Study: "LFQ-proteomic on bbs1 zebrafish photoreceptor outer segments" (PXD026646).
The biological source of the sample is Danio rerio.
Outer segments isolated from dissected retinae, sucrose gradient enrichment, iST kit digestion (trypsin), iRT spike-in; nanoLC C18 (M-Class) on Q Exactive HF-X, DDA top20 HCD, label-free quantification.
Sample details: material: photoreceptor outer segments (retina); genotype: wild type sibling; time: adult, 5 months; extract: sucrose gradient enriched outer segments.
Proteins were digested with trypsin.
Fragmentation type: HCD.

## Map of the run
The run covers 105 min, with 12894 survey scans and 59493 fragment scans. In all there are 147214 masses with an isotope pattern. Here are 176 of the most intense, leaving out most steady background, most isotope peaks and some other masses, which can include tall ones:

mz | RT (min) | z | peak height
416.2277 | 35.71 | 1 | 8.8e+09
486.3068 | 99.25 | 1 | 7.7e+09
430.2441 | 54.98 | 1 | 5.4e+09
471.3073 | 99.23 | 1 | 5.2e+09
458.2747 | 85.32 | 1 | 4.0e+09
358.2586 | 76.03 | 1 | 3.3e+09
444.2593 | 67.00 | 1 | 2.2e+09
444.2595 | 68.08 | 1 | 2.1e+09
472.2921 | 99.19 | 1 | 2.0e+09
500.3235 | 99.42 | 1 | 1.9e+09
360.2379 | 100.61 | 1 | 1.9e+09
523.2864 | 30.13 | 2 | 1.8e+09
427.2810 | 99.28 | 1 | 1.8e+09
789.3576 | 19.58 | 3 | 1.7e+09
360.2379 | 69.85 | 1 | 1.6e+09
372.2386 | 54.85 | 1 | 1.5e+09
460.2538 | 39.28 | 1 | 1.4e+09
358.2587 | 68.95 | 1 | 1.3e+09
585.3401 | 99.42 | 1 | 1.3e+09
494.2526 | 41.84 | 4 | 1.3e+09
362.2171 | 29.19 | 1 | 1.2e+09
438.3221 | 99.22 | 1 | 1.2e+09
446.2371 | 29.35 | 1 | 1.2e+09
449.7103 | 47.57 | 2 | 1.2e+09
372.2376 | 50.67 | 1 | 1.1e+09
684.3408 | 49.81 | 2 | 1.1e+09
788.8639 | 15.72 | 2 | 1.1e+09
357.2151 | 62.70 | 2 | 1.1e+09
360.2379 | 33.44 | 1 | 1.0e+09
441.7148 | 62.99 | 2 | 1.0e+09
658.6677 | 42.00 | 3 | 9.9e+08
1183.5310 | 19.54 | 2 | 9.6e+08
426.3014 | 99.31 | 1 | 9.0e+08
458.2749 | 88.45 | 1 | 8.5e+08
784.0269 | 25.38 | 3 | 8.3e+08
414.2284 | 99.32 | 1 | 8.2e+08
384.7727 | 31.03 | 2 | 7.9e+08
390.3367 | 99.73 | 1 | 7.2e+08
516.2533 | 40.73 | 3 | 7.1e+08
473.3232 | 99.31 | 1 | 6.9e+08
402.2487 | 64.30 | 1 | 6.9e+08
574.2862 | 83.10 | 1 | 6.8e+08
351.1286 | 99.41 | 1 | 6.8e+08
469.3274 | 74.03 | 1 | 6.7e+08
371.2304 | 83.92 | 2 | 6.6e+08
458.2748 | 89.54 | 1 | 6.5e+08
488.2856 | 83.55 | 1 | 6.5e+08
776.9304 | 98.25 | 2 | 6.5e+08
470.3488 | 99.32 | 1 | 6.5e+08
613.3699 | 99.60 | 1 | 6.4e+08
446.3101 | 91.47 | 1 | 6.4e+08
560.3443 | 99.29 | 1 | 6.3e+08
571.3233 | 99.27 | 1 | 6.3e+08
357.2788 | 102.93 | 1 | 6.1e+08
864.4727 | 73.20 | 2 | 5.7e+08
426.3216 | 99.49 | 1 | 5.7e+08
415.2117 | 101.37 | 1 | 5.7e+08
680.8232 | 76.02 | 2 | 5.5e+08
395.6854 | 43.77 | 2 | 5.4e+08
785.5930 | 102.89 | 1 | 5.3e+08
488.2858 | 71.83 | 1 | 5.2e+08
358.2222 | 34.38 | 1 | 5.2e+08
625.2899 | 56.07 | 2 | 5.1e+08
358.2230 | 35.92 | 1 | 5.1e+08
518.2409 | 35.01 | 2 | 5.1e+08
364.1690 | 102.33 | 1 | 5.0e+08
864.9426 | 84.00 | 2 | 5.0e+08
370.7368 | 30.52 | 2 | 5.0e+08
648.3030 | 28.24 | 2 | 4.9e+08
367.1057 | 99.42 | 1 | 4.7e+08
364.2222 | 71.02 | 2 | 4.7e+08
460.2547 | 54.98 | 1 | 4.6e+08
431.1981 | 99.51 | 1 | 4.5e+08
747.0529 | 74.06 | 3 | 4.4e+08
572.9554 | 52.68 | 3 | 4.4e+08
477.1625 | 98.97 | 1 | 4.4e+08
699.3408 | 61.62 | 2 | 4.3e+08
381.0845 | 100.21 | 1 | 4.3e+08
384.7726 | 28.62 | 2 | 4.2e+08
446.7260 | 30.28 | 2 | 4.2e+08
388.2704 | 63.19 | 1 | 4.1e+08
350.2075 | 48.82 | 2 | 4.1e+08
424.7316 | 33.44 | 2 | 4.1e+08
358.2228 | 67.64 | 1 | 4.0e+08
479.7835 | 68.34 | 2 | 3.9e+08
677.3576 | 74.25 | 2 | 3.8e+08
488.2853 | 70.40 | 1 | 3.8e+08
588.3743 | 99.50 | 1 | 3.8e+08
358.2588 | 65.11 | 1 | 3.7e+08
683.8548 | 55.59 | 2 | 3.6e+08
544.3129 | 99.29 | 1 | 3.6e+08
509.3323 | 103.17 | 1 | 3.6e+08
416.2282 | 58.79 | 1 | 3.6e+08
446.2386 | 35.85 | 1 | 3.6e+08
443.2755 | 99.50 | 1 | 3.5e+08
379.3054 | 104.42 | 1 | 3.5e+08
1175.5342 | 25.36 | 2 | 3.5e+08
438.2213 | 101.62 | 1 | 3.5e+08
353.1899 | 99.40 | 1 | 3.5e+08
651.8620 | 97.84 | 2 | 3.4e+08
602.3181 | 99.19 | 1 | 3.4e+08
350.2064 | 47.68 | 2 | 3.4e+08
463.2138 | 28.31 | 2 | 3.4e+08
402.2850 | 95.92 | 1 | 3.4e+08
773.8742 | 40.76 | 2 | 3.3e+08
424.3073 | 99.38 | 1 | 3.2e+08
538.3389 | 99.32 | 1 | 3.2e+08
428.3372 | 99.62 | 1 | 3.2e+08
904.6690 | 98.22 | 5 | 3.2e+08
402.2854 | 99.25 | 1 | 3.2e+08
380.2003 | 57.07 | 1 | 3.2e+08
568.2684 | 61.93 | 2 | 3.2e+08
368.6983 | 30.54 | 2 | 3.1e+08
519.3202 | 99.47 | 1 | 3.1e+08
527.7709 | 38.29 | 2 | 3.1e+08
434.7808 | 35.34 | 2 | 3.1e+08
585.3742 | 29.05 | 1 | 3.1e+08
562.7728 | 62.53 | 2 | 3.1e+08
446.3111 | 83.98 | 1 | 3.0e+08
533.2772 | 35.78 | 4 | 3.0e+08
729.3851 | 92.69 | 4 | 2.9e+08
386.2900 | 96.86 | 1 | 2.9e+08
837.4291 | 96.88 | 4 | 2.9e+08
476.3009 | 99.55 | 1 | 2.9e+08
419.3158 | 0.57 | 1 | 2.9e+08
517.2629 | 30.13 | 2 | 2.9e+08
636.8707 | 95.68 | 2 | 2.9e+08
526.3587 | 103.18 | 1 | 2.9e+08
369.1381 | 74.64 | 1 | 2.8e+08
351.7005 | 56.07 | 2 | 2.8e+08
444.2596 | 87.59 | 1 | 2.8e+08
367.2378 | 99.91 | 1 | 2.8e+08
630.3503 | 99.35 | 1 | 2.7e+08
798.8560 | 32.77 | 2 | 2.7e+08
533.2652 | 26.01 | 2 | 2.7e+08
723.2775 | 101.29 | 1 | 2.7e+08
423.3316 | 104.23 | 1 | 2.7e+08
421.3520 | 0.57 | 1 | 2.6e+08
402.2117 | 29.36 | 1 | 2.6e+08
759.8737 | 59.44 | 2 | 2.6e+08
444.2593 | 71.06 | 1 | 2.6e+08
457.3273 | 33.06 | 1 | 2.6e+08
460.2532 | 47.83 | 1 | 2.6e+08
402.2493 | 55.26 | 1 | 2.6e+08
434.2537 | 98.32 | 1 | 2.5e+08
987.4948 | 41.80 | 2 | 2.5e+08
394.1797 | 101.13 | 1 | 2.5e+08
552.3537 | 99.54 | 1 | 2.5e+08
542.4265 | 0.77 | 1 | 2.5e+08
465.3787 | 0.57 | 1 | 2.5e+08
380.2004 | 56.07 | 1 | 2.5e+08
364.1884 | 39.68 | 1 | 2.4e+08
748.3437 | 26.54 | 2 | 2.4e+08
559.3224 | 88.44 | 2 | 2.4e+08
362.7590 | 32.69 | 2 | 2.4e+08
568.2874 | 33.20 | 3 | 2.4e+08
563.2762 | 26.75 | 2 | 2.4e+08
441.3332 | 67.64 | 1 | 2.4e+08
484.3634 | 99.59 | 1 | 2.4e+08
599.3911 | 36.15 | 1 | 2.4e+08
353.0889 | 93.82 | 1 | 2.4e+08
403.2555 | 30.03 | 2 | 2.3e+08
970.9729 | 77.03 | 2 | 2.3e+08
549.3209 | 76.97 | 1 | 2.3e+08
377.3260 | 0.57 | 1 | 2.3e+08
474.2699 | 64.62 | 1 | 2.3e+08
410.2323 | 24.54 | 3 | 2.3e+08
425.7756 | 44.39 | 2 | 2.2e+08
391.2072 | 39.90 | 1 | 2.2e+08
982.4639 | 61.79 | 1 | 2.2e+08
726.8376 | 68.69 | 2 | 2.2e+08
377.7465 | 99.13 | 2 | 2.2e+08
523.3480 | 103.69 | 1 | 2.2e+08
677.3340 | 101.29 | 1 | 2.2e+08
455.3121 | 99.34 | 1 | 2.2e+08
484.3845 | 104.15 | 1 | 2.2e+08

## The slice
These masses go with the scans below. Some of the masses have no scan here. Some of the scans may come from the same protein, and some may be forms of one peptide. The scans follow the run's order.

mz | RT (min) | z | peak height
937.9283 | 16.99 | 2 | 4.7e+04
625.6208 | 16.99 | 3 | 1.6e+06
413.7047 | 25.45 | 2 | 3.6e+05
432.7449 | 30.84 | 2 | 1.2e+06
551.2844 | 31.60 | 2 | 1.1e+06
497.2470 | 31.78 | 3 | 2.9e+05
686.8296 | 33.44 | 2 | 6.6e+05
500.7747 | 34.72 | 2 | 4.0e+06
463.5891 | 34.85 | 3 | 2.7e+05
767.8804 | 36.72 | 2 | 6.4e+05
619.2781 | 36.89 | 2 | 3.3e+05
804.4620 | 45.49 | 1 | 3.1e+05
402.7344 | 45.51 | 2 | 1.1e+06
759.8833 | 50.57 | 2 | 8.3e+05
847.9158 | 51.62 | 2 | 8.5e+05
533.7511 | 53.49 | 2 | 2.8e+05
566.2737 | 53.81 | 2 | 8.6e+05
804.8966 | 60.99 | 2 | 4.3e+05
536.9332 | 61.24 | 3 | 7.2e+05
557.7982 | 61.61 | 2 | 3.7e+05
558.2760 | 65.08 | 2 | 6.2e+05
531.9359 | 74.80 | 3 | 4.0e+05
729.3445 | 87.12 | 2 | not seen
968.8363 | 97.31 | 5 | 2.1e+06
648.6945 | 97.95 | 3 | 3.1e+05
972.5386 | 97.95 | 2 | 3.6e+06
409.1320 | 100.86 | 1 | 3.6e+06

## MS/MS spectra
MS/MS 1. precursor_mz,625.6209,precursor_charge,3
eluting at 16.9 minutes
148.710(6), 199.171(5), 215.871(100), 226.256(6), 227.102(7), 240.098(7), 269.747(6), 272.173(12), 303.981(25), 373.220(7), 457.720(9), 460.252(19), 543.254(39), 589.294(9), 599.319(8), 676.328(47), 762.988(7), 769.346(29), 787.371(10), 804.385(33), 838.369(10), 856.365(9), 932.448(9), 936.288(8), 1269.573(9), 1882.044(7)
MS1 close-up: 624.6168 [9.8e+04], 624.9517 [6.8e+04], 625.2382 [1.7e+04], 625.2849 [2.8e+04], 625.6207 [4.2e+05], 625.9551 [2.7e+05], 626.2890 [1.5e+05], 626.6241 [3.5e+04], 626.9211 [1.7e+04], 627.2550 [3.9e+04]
Peak identities: y_6 (676.328), b_5 (543.254), y_7 (804.385), b_7 (769.346), y_4 (460.252), y_2 (272.173), b_8-H2O (838.369), y_5 (589.294), y_8 (932.448), y_8-H2O++ (457.720), y_3 (373.220), int. PE (227.102)
Suggested sequence: VRDGDPESSQQSESTPR (99%)
Source protein: Caveolae-associated protein 2a (cavin2a, F1Q688)

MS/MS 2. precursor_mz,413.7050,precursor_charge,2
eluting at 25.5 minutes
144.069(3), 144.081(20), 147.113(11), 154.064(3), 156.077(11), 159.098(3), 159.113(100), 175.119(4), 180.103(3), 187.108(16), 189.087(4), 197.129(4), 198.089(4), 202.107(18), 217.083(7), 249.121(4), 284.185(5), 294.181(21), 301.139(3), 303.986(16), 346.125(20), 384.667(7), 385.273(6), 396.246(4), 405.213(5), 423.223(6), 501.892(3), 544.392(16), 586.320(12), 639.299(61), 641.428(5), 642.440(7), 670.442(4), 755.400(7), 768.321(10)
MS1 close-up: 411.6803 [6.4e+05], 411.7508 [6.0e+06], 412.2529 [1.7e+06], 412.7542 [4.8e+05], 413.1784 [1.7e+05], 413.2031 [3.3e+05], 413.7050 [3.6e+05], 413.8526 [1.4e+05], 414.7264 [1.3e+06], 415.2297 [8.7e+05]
Peak identities: a_2 (159.113), y_5 (639.299), y_2 (294.181), int. SEE (346.125), b_2 (187.108), y_1 (147.113), int. SE (217.083), y_3 (423.223), y_3-H2O (405.213), int. SE-CO (189.087)
Suggested sequence: SVSEEFK via the M+1 peak (90%)
Source protein: Far upstream element-binding protein 1 isoform X1 (fubp1, A0AB32TXQ2)

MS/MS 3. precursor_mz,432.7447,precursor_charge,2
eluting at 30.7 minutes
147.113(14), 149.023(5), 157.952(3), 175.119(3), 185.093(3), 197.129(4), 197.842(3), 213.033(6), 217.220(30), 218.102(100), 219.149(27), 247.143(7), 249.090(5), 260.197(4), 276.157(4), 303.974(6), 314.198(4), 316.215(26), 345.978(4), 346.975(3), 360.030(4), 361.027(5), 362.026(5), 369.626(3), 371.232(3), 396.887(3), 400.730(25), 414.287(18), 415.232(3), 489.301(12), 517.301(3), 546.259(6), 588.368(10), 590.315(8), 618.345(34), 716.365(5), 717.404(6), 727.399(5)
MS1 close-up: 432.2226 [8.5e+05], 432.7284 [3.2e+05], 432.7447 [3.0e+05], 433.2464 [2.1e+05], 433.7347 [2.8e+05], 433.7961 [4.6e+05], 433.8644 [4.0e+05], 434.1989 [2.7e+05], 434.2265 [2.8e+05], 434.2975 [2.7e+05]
Peak identities: y_6 (618.345), a_2 (219.149), y_1 (147.113), b_2 (247.143), y_7 (717.404), y_2 (276.157), y_5 (517.301), int. VTAV (371.232)
Suggested sequence: FVTAVAEK (98%)
Source protein: Glutathione S-transferase kappa 1 (gstk1, A0AB32T2G0)

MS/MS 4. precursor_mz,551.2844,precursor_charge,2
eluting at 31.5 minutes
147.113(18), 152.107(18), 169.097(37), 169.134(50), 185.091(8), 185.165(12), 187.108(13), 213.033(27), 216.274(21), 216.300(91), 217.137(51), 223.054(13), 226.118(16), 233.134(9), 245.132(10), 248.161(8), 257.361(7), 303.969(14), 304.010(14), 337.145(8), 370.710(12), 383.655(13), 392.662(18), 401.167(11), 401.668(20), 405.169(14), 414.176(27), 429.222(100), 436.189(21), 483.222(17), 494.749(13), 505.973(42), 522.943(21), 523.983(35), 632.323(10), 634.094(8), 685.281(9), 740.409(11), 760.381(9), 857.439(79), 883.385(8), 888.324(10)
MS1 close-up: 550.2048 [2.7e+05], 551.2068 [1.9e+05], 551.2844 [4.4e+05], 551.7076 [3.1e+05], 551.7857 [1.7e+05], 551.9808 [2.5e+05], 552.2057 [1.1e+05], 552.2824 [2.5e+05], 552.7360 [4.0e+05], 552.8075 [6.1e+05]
Peak identities: y_7++ (429.222), y_7 (857.439), a_2 (217.137), y_1 (147.113), int. PQEQ (483.222), y_8++ (494.749), b_2 (245.132), y_5 (632.323), y_6 (760.381)
Suggested sequence: IMPQEQIDK (98%)
Source protein: Caveolae-associated protein 2a (cavin2a, F1Q688)

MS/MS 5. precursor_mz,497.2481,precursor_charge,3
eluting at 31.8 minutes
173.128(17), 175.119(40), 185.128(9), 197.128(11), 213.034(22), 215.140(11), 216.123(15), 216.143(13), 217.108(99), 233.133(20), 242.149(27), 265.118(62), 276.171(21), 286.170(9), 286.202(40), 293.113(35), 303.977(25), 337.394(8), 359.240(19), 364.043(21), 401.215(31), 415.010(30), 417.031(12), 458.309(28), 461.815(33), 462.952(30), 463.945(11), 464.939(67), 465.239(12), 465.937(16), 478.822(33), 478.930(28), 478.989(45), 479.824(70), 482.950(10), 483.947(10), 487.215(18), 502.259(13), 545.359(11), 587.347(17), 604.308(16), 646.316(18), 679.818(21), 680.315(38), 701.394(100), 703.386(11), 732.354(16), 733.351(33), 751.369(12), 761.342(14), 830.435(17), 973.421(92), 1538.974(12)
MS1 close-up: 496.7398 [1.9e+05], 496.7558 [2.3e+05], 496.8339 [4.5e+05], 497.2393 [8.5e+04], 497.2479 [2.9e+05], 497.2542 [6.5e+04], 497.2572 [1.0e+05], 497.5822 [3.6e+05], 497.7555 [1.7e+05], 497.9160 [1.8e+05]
Peak identities: y_9 (973.421), y_1 (175.119), y_12-NH3++ (680.315), y_3 (401.215), b_2 (242.149), y_12-H2O++ (679.818), y_6 (646.316), y_9++ (487.215), y_7 (761.342), y_4 (502.259)
Suggested sequence: IQFKPDDGSTPER (99%)
Source protein: Far upstream element-binding protein 1 isoform X1 (fubp1, A0AB32TXQ2)

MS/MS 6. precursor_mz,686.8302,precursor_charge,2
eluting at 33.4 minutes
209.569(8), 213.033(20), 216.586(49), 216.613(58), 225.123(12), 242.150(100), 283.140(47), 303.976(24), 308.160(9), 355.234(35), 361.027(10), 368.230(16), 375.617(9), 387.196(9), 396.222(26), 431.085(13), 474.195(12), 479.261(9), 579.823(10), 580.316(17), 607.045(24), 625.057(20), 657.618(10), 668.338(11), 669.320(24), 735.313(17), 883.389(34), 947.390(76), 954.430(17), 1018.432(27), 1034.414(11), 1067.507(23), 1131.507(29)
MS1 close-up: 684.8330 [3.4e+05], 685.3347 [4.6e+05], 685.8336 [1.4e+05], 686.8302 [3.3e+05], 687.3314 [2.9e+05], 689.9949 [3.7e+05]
Peak identities: b_2 (242.150), y_9 (947.390), b_3 (355.234), y_9-CH4SO (883.389), y_11 (1131.507), y_10 (1018.432), y_11-CH4SO (1067.507), y_10-CH4SO (954.430), y_7 (735.313), b_2-NH3 (225.123), y_9++ (474.195), y_3 (387.196)
Suggested sequence: IQIAPDSGGM(ox)PDR (90%)
Source protein: Far upstream element-binding protein 1 isoform X1 (fubp1, A0AB32TXQ2)

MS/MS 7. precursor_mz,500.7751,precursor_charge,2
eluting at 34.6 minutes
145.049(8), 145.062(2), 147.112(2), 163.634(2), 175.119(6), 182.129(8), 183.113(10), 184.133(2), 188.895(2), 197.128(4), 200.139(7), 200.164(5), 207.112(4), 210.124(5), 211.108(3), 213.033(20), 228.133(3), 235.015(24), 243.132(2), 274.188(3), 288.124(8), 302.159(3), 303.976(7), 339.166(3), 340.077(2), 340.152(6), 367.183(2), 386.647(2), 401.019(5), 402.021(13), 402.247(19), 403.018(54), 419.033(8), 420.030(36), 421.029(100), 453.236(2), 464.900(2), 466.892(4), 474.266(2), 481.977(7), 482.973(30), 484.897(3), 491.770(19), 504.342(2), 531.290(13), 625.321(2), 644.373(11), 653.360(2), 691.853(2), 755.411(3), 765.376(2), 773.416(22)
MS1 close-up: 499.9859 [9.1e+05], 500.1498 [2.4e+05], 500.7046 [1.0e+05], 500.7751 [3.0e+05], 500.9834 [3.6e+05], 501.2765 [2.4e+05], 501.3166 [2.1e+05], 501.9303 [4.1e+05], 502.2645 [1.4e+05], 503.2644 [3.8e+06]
Peak identities: y_7 (773.416), p-H2O++ (491.770), y_4 (402.247), y_5 (531.290), y_6 (644.373), a_2 (200.139), y_1 (175.119), b_3-NH3 (340.152), b_2-H2O (210.124), b_2-NH3 (211.108), b_3-H2O (339.166), y_7-H2O (755.411), b_2 (228.133), y_2 (274.188), b_4-NH3 (453.236)
Suggested sequence: QVELEGAVR (80%) or QVEIEGAVR (15%)
Source protein: Caveolae-associated protein 2a (cavin2a, F1Q688)

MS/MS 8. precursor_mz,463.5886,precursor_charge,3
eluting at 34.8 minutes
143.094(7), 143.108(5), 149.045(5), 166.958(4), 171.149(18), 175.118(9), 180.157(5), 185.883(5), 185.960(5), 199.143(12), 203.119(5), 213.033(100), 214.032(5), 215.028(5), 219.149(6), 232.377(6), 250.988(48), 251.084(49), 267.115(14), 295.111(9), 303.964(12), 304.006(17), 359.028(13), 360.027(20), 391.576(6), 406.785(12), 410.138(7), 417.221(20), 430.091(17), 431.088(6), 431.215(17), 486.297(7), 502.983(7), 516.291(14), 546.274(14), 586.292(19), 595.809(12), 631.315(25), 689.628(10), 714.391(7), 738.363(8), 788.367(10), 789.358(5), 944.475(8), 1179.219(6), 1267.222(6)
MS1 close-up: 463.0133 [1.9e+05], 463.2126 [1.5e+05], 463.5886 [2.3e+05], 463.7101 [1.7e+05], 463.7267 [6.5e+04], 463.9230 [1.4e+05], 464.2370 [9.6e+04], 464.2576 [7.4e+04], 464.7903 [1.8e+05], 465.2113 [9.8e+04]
Peak identities: y_5 (586.292), a_2 (171.149), y_9++ (546.274), b_2 (199.143), y_10++ (595.809), y_1 (175.118), y_8 (944.475), y_6 (714.391)
Suggested sequence: VVVFTEKPDQAR (99%)
Source protein: Large ribosomal subunit protein uL1m (mrpl1, Q5PR27)

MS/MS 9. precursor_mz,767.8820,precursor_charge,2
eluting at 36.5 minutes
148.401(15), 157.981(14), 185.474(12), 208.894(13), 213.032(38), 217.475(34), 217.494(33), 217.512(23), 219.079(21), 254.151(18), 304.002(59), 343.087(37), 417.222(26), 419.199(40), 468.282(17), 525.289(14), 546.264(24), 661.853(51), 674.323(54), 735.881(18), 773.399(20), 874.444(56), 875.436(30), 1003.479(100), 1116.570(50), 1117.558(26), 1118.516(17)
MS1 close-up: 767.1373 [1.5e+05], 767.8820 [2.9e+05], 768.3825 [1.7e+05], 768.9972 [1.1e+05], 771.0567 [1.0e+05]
Peak identities: y_8 (1003.479), y_7 (874.444), y_5 (674.323), y_9 (1116.570), b_4 (419.199), y_3 (417.222), y_4 (546.264), int. AM(ox) (219.079), y_6 (773.399), p-CH4SO++ (735.881), b_3-H2O (254.151), b_5-CH4SO (468.282)
Suggested sequence: LSAM(ox)IETVQENQR (99%)
Source protein: Caveolae-associated protein 2a (cavin2a, F1Q688)

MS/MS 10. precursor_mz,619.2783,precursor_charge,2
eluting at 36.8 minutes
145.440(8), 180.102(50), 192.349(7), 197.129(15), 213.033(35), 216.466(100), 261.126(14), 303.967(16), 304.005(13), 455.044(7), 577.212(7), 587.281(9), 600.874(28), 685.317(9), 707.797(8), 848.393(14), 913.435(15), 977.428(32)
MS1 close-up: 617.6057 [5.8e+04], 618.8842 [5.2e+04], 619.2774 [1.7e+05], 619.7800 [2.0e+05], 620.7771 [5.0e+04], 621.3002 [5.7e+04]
Peak identities: y_7 (977.428), b_2-CH4SO (197.129), y_7-CH4SO (913.435), b_2 (261.126), y_6 (848.393), p-CH4SO++ (587.281), y_5 (685.317)
Suggested sequence: LM(ox)EYYEM(ox)VK (90%)
Source protein: Glutathione S-transferase rho (gstr, Q1L907)

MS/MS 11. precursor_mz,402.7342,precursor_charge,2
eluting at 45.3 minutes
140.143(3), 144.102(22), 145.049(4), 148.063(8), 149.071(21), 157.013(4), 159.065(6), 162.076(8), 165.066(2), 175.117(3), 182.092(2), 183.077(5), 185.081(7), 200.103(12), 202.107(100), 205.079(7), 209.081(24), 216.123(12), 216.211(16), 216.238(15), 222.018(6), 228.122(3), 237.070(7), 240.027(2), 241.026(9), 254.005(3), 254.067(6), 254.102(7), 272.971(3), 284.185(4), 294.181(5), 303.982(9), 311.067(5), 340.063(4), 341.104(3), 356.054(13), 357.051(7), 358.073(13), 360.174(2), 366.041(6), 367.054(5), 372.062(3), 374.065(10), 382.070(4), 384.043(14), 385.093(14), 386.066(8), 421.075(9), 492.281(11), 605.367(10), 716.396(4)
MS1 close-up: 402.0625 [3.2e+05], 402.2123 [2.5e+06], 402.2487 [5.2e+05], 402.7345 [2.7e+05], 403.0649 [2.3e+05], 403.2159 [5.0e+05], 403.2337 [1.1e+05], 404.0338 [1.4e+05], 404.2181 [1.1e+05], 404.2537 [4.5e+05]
Peak identities: b_2 (200.103), y_4 (492.281), y_5 (605.367), b_2-NH3 (183.077), y_2 (294.181), y_6-NH3 (716.396), b_2-H2O (182.092)
Suggested sequence: AQLPTFK (85%)
Source protein: Glutathione S-transferase rho (gstr, Q1L907)

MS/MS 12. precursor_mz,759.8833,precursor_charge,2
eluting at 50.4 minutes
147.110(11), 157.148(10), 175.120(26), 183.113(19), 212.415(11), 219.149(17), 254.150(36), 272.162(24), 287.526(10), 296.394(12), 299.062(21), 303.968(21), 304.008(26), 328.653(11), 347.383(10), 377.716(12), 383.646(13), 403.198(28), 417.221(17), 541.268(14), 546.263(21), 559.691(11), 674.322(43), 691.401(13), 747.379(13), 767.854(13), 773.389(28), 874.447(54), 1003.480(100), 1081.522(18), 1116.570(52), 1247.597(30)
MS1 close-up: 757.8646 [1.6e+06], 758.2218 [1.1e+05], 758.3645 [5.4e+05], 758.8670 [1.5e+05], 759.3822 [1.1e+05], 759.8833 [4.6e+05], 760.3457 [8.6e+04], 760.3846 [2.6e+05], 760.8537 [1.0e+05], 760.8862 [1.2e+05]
Relative to scan 9, the neutral mass is about 16.00 Da lighter. Shared peaks include that scan's y_3, y_4, y_5, y_6, y_7, y_8 and y_9. Moved by the same mass: scan 9's b_4 to 403.198.
Peak identities: y_8 (1003.480), y_7 (874.447), y_9 (1116.570), y_5 (674.322), b_3-H2O (254.150), y_10 (1247.597), b_4 (403.198), y_6 (773.389), y_1 (175.120), b_3 (272.162), y_4 (546.263), b_2-H2O (183.113), y_3 (417.221)
Suggested sequence: LSAMIETVQENQR (99%)
Source protein: Caveolae-associated protein 2a (cavin2a, F1Q688)

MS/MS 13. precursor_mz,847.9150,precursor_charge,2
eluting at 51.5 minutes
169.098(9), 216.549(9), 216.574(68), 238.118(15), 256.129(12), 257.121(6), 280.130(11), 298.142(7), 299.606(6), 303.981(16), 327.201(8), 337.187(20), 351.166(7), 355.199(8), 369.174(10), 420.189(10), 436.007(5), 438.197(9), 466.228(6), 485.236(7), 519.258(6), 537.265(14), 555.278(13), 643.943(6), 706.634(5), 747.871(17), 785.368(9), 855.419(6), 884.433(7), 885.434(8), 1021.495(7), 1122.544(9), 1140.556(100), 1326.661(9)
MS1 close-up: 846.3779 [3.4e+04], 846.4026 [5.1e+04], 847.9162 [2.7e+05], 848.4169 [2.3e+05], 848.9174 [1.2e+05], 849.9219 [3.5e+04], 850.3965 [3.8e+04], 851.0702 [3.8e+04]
Peak identities: y_11 (1140.556), y_15++ (747.871), int. PAS-H2O (238.118), b_6-H2O (537.265), b_6 (555.278), int. PAS (256.129), b_3-H2O (280.130), b_4 (369.174), y_11-H2O (1122.544), b_5-H2O (438.197), y_13 (1326.661), int. AP (169.098), int. PASV (355.199), b_4-H2O (351.166), y_4 (485.236), b_3 (298.142), y_2 (257.121), y_8 (855.419)
Suggested sequence: EAPASVPSTEAAVEVHT (90%)
Source protein: Caveolae-associated protein 2a (cavin2a, F1Q688)

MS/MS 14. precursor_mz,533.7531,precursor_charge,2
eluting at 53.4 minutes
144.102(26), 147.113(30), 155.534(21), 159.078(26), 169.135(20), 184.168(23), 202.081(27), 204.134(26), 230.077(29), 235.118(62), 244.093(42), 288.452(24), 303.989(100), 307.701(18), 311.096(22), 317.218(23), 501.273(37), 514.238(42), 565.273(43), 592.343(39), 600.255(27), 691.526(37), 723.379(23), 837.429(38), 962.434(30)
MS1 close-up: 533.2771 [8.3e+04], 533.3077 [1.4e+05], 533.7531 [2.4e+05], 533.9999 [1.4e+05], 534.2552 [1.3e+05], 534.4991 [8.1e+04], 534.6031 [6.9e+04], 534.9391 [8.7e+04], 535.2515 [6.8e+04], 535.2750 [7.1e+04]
Peak identities: y_5 (592.343), y_7 (837.429), y_1 (147.113), b_2 (230.077), a_2 (202.081), y_2 (204.134), y_6 (723.379), y_3 (317.218)
Suggested sequence: NDNMFQIGK (99%)
Source protein: Activated RNA polymerase II transcriptional coactivator p15 (sub1a, Q504B1)

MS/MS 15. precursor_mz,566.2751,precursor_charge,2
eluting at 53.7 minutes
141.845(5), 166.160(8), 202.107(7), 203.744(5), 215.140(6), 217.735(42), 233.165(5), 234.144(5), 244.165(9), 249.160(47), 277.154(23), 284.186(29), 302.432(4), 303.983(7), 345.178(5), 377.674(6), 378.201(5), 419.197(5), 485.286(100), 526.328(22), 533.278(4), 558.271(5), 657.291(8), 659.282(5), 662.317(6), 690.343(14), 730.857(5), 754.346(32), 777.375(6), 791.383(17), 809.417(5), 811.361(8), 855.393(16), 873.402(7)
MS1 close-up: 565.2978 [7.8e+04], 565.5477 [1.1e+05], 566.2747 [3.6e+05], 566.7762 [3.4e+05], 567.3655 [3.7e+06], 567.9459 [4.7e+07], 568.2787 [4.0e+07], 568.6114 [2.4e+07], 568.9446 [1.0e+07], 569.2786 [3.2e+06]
Peak identities: a_2 (249.160), y_6 (754.346), b_2 (277.154), y_7 (855.393), y_6-CH4SO (690.343), y_5 (657.291), y_6++ (377.674), y_7-H2O++ (419.197), y_2 (234.144), y_3-H2O (345.178), b_3 (378.201)
Suggested sequence: YLTPFM(ox)ESK (98%)
Source protein: Ammonium transporter Rh type B (rhbg, Q7T070)

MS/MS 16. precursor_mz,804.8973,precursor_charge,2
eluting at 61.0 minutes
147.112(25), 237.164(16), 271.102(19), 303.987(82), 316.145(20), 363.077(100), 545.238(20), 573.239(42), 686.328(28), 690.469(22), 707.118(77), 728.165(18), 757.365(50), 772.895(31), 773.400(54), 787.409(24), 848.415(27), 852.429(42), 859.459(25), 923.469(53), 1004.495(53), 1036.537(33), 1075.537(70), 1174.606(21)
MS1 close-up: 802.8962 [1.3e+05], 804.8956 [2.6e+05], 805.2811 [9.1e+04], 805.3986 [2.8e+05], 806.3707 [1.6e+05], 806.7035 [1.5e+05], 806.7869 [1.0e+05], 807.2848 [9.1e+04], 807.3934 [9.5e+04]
Peak identities: p-CH4SO++ isotope (773.400), y_8 (923.469), b_7 (757.365), b_5 (573.239), y_7 (852.429), y_9 (1036.537), p-CH4SO++ (772.895), b_6 (686.328), y_1 (147.112), b_3-H2O (271.102)
Suggested sequence: NSSFHIAPM(ox)TFNVK (90%)
Source protein: Caveolae-associated protein 2a (cavin2a, F1Q688)
Likely also present: FASEVAGVEDLGTTGR, 2+, precursor 804.89. Ions: y_8 (848.415), y_10 (1004.495), y_11 (1075.537), y_12 (1174.606)

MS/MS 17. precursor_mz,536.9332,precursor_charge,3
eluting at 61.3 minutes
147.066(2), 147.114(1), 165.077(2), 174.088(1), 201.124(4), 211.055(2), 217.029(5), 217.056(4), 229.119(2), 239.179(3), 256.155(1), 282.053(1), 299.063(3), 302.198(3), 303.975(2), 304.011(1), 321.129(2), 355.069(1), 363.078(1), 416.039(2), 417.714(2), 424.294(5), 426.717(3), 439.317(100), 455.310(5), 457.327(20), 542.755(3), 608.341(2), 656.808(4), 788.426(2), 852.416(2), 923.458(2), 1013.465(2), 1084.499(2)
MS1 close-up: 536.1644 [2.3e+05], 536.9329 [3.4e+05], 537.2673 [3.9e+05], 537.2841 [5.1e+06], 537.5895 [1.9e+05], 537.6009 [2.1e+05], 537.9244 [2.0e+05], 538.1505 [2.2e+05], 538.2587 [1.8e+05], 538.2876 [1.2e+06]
Same neutral mass as scan 16, in a different charge state and at about the same time. Recurring here: scan 16's y_1, y_7 and y_8.
Peak identities: y_7++ (426.717), b_10-H2O++ (542.755), y_5 (608.341), b_10-H2O (1084.499), y_7 (852.416), y_8 (923.458), y_7-H2O++ (417.714), y_7-CH4SO (788.426), a_2 (174.088), y_1 (147.114)
Suggested sequence: NSSFHIAPM(ox)TFNVK (90%)
Source protein: Caveolae-associated protein 2a (cavin2a, F1Q688)

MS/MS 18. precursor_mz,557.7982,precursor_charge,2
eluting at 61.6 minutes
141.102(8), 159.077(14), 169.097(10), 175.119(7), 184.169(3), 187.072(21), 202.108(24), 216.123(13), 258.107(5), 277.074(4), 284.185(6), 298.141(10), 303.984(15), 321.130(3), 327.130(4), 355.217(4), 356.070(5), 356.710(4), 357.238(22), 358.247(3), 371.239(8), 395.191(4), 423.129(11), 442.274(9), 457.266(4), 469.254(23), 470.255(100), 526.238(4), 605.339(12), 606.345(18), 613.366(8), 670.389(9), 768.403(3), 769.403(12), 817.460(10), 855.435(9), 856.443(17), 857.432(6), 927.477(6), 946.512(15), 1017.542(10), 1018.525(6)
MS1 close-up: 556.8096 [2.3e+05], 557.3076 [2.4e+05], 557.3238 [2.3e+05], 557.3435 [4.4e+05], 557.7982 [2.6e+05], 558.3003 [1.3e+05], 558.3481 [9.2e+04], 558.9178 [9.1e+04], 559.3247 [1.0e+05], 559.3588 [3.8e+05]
Peak identities: y_8 (946.512), y_7 (817.460), b_3 (298.141), b_2 (169.097), y_9 (1017.542), y_6 (670.389), a_2 (141.102), y_5 (613.366), y_1 (175.119)
Suggested sequence: PAEFGPIIDR (99%)
Source protein: Large ribosomal subunit protein uL1m (mrpl1, Q5PR27)

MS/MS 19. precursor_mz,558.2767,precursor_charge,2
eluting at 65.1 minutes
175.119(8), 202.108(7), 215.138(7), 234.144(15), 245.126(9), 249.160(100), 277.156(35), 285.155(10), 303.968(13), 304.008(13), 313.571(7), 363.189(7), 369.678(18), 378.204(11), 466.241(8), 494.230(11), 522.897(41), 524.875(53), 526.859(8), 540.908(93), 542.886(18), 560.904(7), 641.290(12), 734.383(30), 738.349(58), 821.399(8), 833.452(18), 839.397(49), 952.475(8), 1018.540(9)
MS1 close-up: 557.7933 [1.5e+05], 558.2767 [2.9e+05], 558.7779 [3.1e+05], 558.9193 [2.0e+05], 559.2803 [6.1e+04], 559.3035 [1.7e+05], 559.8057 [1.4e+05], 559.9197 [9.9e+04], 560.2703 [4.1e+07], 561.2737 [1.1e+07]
Relative to scan 15, the neutral mass is about 16.00 Da lighter. Shared peaks include scan 15's b_2, b_3 and y_2. Moved by the same mass, divided by the ion's charge: that scan's y_5 to 641.290, y_6 to 738.349, y_6++ to 369.678, y_7 to 839.397.
Peak identities: a_2 (249.160), y_6 (738.349), y_7 (839.397), b_2 (277.156), y_6++ (369.678), y_2 (234.144), y_5 (641.290), y_4 (494.230), b_3 (378.204), int. PF (245.126), y_8 (952.475), y_7-H2O (821.399), y_3 (363.189), int. LT (215.138)
Suggested sequence: YLTPFMESK (99%)
Source protein: Ammonium transporter Rh type B (rhbg, Q7T070)

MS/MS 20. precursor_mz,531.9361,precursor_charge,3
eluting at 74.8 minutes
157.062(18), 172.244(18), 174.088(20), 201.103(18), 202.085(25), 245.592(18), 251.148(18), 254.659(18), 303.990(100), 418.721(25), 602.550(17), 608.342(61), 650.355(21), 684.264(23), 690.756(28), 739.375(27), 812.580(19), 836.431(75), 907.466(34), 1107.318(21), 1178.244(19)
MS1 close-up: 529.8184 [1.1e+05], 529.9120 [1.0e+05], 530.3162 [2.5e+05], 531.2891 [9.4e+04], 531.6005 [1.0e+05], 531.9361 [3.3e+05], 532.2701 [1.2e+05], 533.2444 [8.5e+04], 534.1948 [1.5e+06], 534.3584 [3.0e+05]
Peak identities: y_7 (836.431), y_5 (608.342), y_8 (907.466), y_6 (739.375), b_2 (202.085), y_7++ (418.721), a_2 (174.088), int. HI (251.148)
Suggested sequence: NSSFHIAPMTFNVK via the M+1 peak (90%)
Source protein: Caveolae-associated protein 2a (cavin2a, F1Q688)

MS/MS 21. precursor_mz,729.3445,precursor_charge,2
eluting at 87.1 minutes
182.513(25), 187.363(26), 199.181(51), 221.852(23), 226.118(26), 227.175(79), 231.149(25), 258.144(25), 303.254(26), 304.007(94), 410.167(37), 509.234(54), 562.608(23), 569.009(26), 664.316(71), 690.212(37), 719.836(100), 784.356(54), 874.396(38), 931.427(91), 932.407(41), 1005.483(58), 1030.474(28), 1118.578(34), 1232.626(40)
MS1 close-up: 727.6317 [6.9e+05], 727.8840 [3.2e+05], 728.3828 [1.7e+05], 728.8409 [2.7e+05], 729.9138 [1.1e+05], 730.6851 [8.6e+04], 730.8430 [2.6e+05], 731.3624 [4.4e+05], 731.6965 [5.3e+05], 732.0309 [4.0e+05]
Peak identities: p-H2O++ (719.836), y_7 (931.427), b_5-NH3 (509.234), y_6 (784.356), b_4-NH3 (410.167), y_8 (1030.474), b_2 (226.118), y_2-H2O (258.144)
Suggested sequence: QPSNVFETMFEK via the M+1 peak (90%)
Source protein: Glutathione S-transferase kappa 1 (gstk1, A0AB32T2G0)

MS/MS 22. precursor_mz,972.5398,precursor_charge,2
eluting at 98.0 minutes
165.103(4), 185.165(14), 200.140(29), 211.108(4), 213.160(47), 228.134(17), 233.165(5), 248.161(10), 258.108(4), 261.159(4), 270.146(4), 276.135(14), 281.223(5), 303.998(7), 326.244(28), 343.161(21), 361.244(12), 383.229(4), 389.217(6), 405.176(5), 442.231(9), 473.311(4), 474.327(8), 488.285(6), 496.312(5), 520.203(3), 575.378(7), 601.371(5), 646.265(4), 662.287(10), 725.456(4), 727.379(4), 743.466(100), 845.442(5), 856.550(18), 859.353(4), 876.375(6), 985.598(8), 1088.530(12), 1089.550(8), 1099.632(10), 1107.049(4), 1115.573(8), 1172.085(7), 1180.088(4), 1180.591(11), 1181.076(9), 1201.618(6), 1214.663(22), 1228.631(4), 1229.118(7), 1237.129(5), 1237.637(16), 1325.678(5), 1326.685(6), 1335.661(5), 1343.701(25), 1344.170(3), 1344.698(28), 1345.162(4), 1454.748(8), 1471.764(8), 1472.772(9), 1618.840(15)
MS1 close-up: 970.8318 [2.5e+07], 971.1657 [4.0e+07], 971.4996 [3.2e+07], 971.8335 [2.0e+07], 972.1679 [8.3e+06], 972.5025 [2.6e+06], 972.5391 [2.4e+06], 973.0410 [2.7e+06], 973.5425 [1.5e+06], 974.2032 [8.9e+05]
Peak identities: y_7 (743.466), b_2 (213.160), y_12 isotope (1344.698), b_3 (326.244), y_12 (1343.701), y_11 (1214.663), y_8 (856.550), y_14 (1618.840), int. FQ (276.135), a_2 (185.165), b_9 (1088.530), y_3 (361.244), y_10 (1099.632), y_2 (248.161), y_13 isotope (1472.772), y_4 (474.327), y_9 (985.598), y_13-NH3 (1454.748), y_13 (1471.764), y_5 (575.378), int. IFQ (389.217), y_12-NH3 (1326.685), b_10 (1201.618), int. IF-CO (233.165), b_7 (845.442), int. PATLL (496.312), y_12-H2O (1325.678), int. FQE (405.176), b_5 (601.371), int. QE (258.108), int. IPAT (383.229), y_7-H2O (725.456), b_4 (473.311), y_13-H2O++ (727.379), int. PAT (270.146), int. IF (261.159), int. FQED (520.203)
Suggested sequence: VLIFQEDNEIPATLLTK (99%)
Source protein: Caveolae-associated protein 2a (cavin2a, F1Q688)

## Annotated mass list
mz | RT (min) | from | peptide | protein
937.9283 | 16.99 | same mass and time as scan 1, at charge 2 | VRDGDPESSQQSESTPR | cavin2a
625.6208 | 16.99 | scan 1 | VRDGDPESSQQSESTPR | cavin2a
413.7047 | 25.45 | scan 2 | SVSEEFK via the M+1 peak | fubp1
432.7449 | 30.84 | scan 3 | FVTAVAEK | gstk1
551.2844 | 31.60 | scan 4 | IMPQEQIDK | cavin2a
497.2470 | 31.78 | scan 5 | IQFKPDDGSTPER | fubp1
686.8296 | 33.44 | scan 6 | IQIAPDSGGM(ox)PDR | fubp1
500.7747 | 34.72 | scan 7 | QVELEGAVR (I or L uncertain) | cavin2a
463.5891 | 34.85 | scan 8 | VVVFTEKPDQAR | mrpl1
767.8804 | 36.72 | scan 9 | LSAM(ox)IETVQENQR | cavin2a
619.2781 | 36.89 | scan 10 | LM(ox)EYYEM(ox)VK | gstr
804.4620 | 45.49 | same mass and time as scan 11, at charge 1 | AQLPTFK | gstr
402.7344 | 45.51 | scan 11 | AQLPTFK | gstr
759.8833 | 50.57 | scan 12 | LSAMIETVQENQR | cavin2a
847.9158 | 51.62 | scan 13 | EAPASVPSTEAAVEVHT | cavin2a
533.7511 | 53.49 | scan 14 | NDNMFQIGK | sub1a
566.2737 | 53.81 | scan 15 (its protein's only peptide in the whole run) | YLTPFM(ox)ESK | rhbg (rests on one peptide)
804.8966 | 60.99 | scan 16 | NSSFHIAPM(ox)TFNVK | cavin2a
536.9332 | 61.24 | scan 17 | NSSFHIAPM(ox)TFNVK | cavin2a
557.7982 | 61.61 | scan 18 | PAEFGPIIDR | mrpl1
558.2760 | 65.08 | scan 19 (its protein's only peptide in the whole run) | YLTPFMESK | rhbg (rests on one peptide)
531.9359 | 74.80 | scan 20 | NSSFHIAPMTFNVK via the M+1 peak | cavin2a
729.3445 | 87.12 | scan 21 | QPSNVFETMFEK via the M+1 peak | gstk1
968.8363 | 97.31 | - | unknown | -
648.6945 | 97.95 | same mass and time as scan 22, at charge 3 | VLIFQEDNEIPATLLTK | cavin2a
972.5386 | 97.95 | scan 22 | VLIFQEDNEIPATLLTK | cavin2a
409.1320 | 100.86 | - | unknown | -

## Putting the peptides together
- Scans 1, 4, 7, 9, 12, 13, 16, 17, 20 and 22: 7 peptides of Caveolae-associated protein 2a (cavin2a, F1Q688). These scans cover residues 83-95, 101-109, 175-191, 299-307, 324-337, 339-355 and 450-466 of its 466 residues.
- Scans 2, 5 and 6: 3 peptides of Far upstream element-binding protein 1 isoform X1 (fubp1, A0AB32TXQ2). These scans cover residues 89-95, 123-135 and 301-313 of its 670 residues.
- Scans 3 and 21: 2 peptides of Glutathione S-transferase kappa 1 (gstk1, A0AB32T2G0). These scans cover residues 83-94 and 102-109 of its 398 residues.
- Scans 8 and 18: 2 peptides of Large ribosomal subunit protein uL1m (mrpl1, Q5PR27). These scans cover residues 162-173 and 285-294 of its 320 residues.
- Scans 10 and 11: 2 peptides of Glutathione S-transferase rho (gstr, Q1L907). These scans cover residues 55-61 and 192-200 of its 226 residues.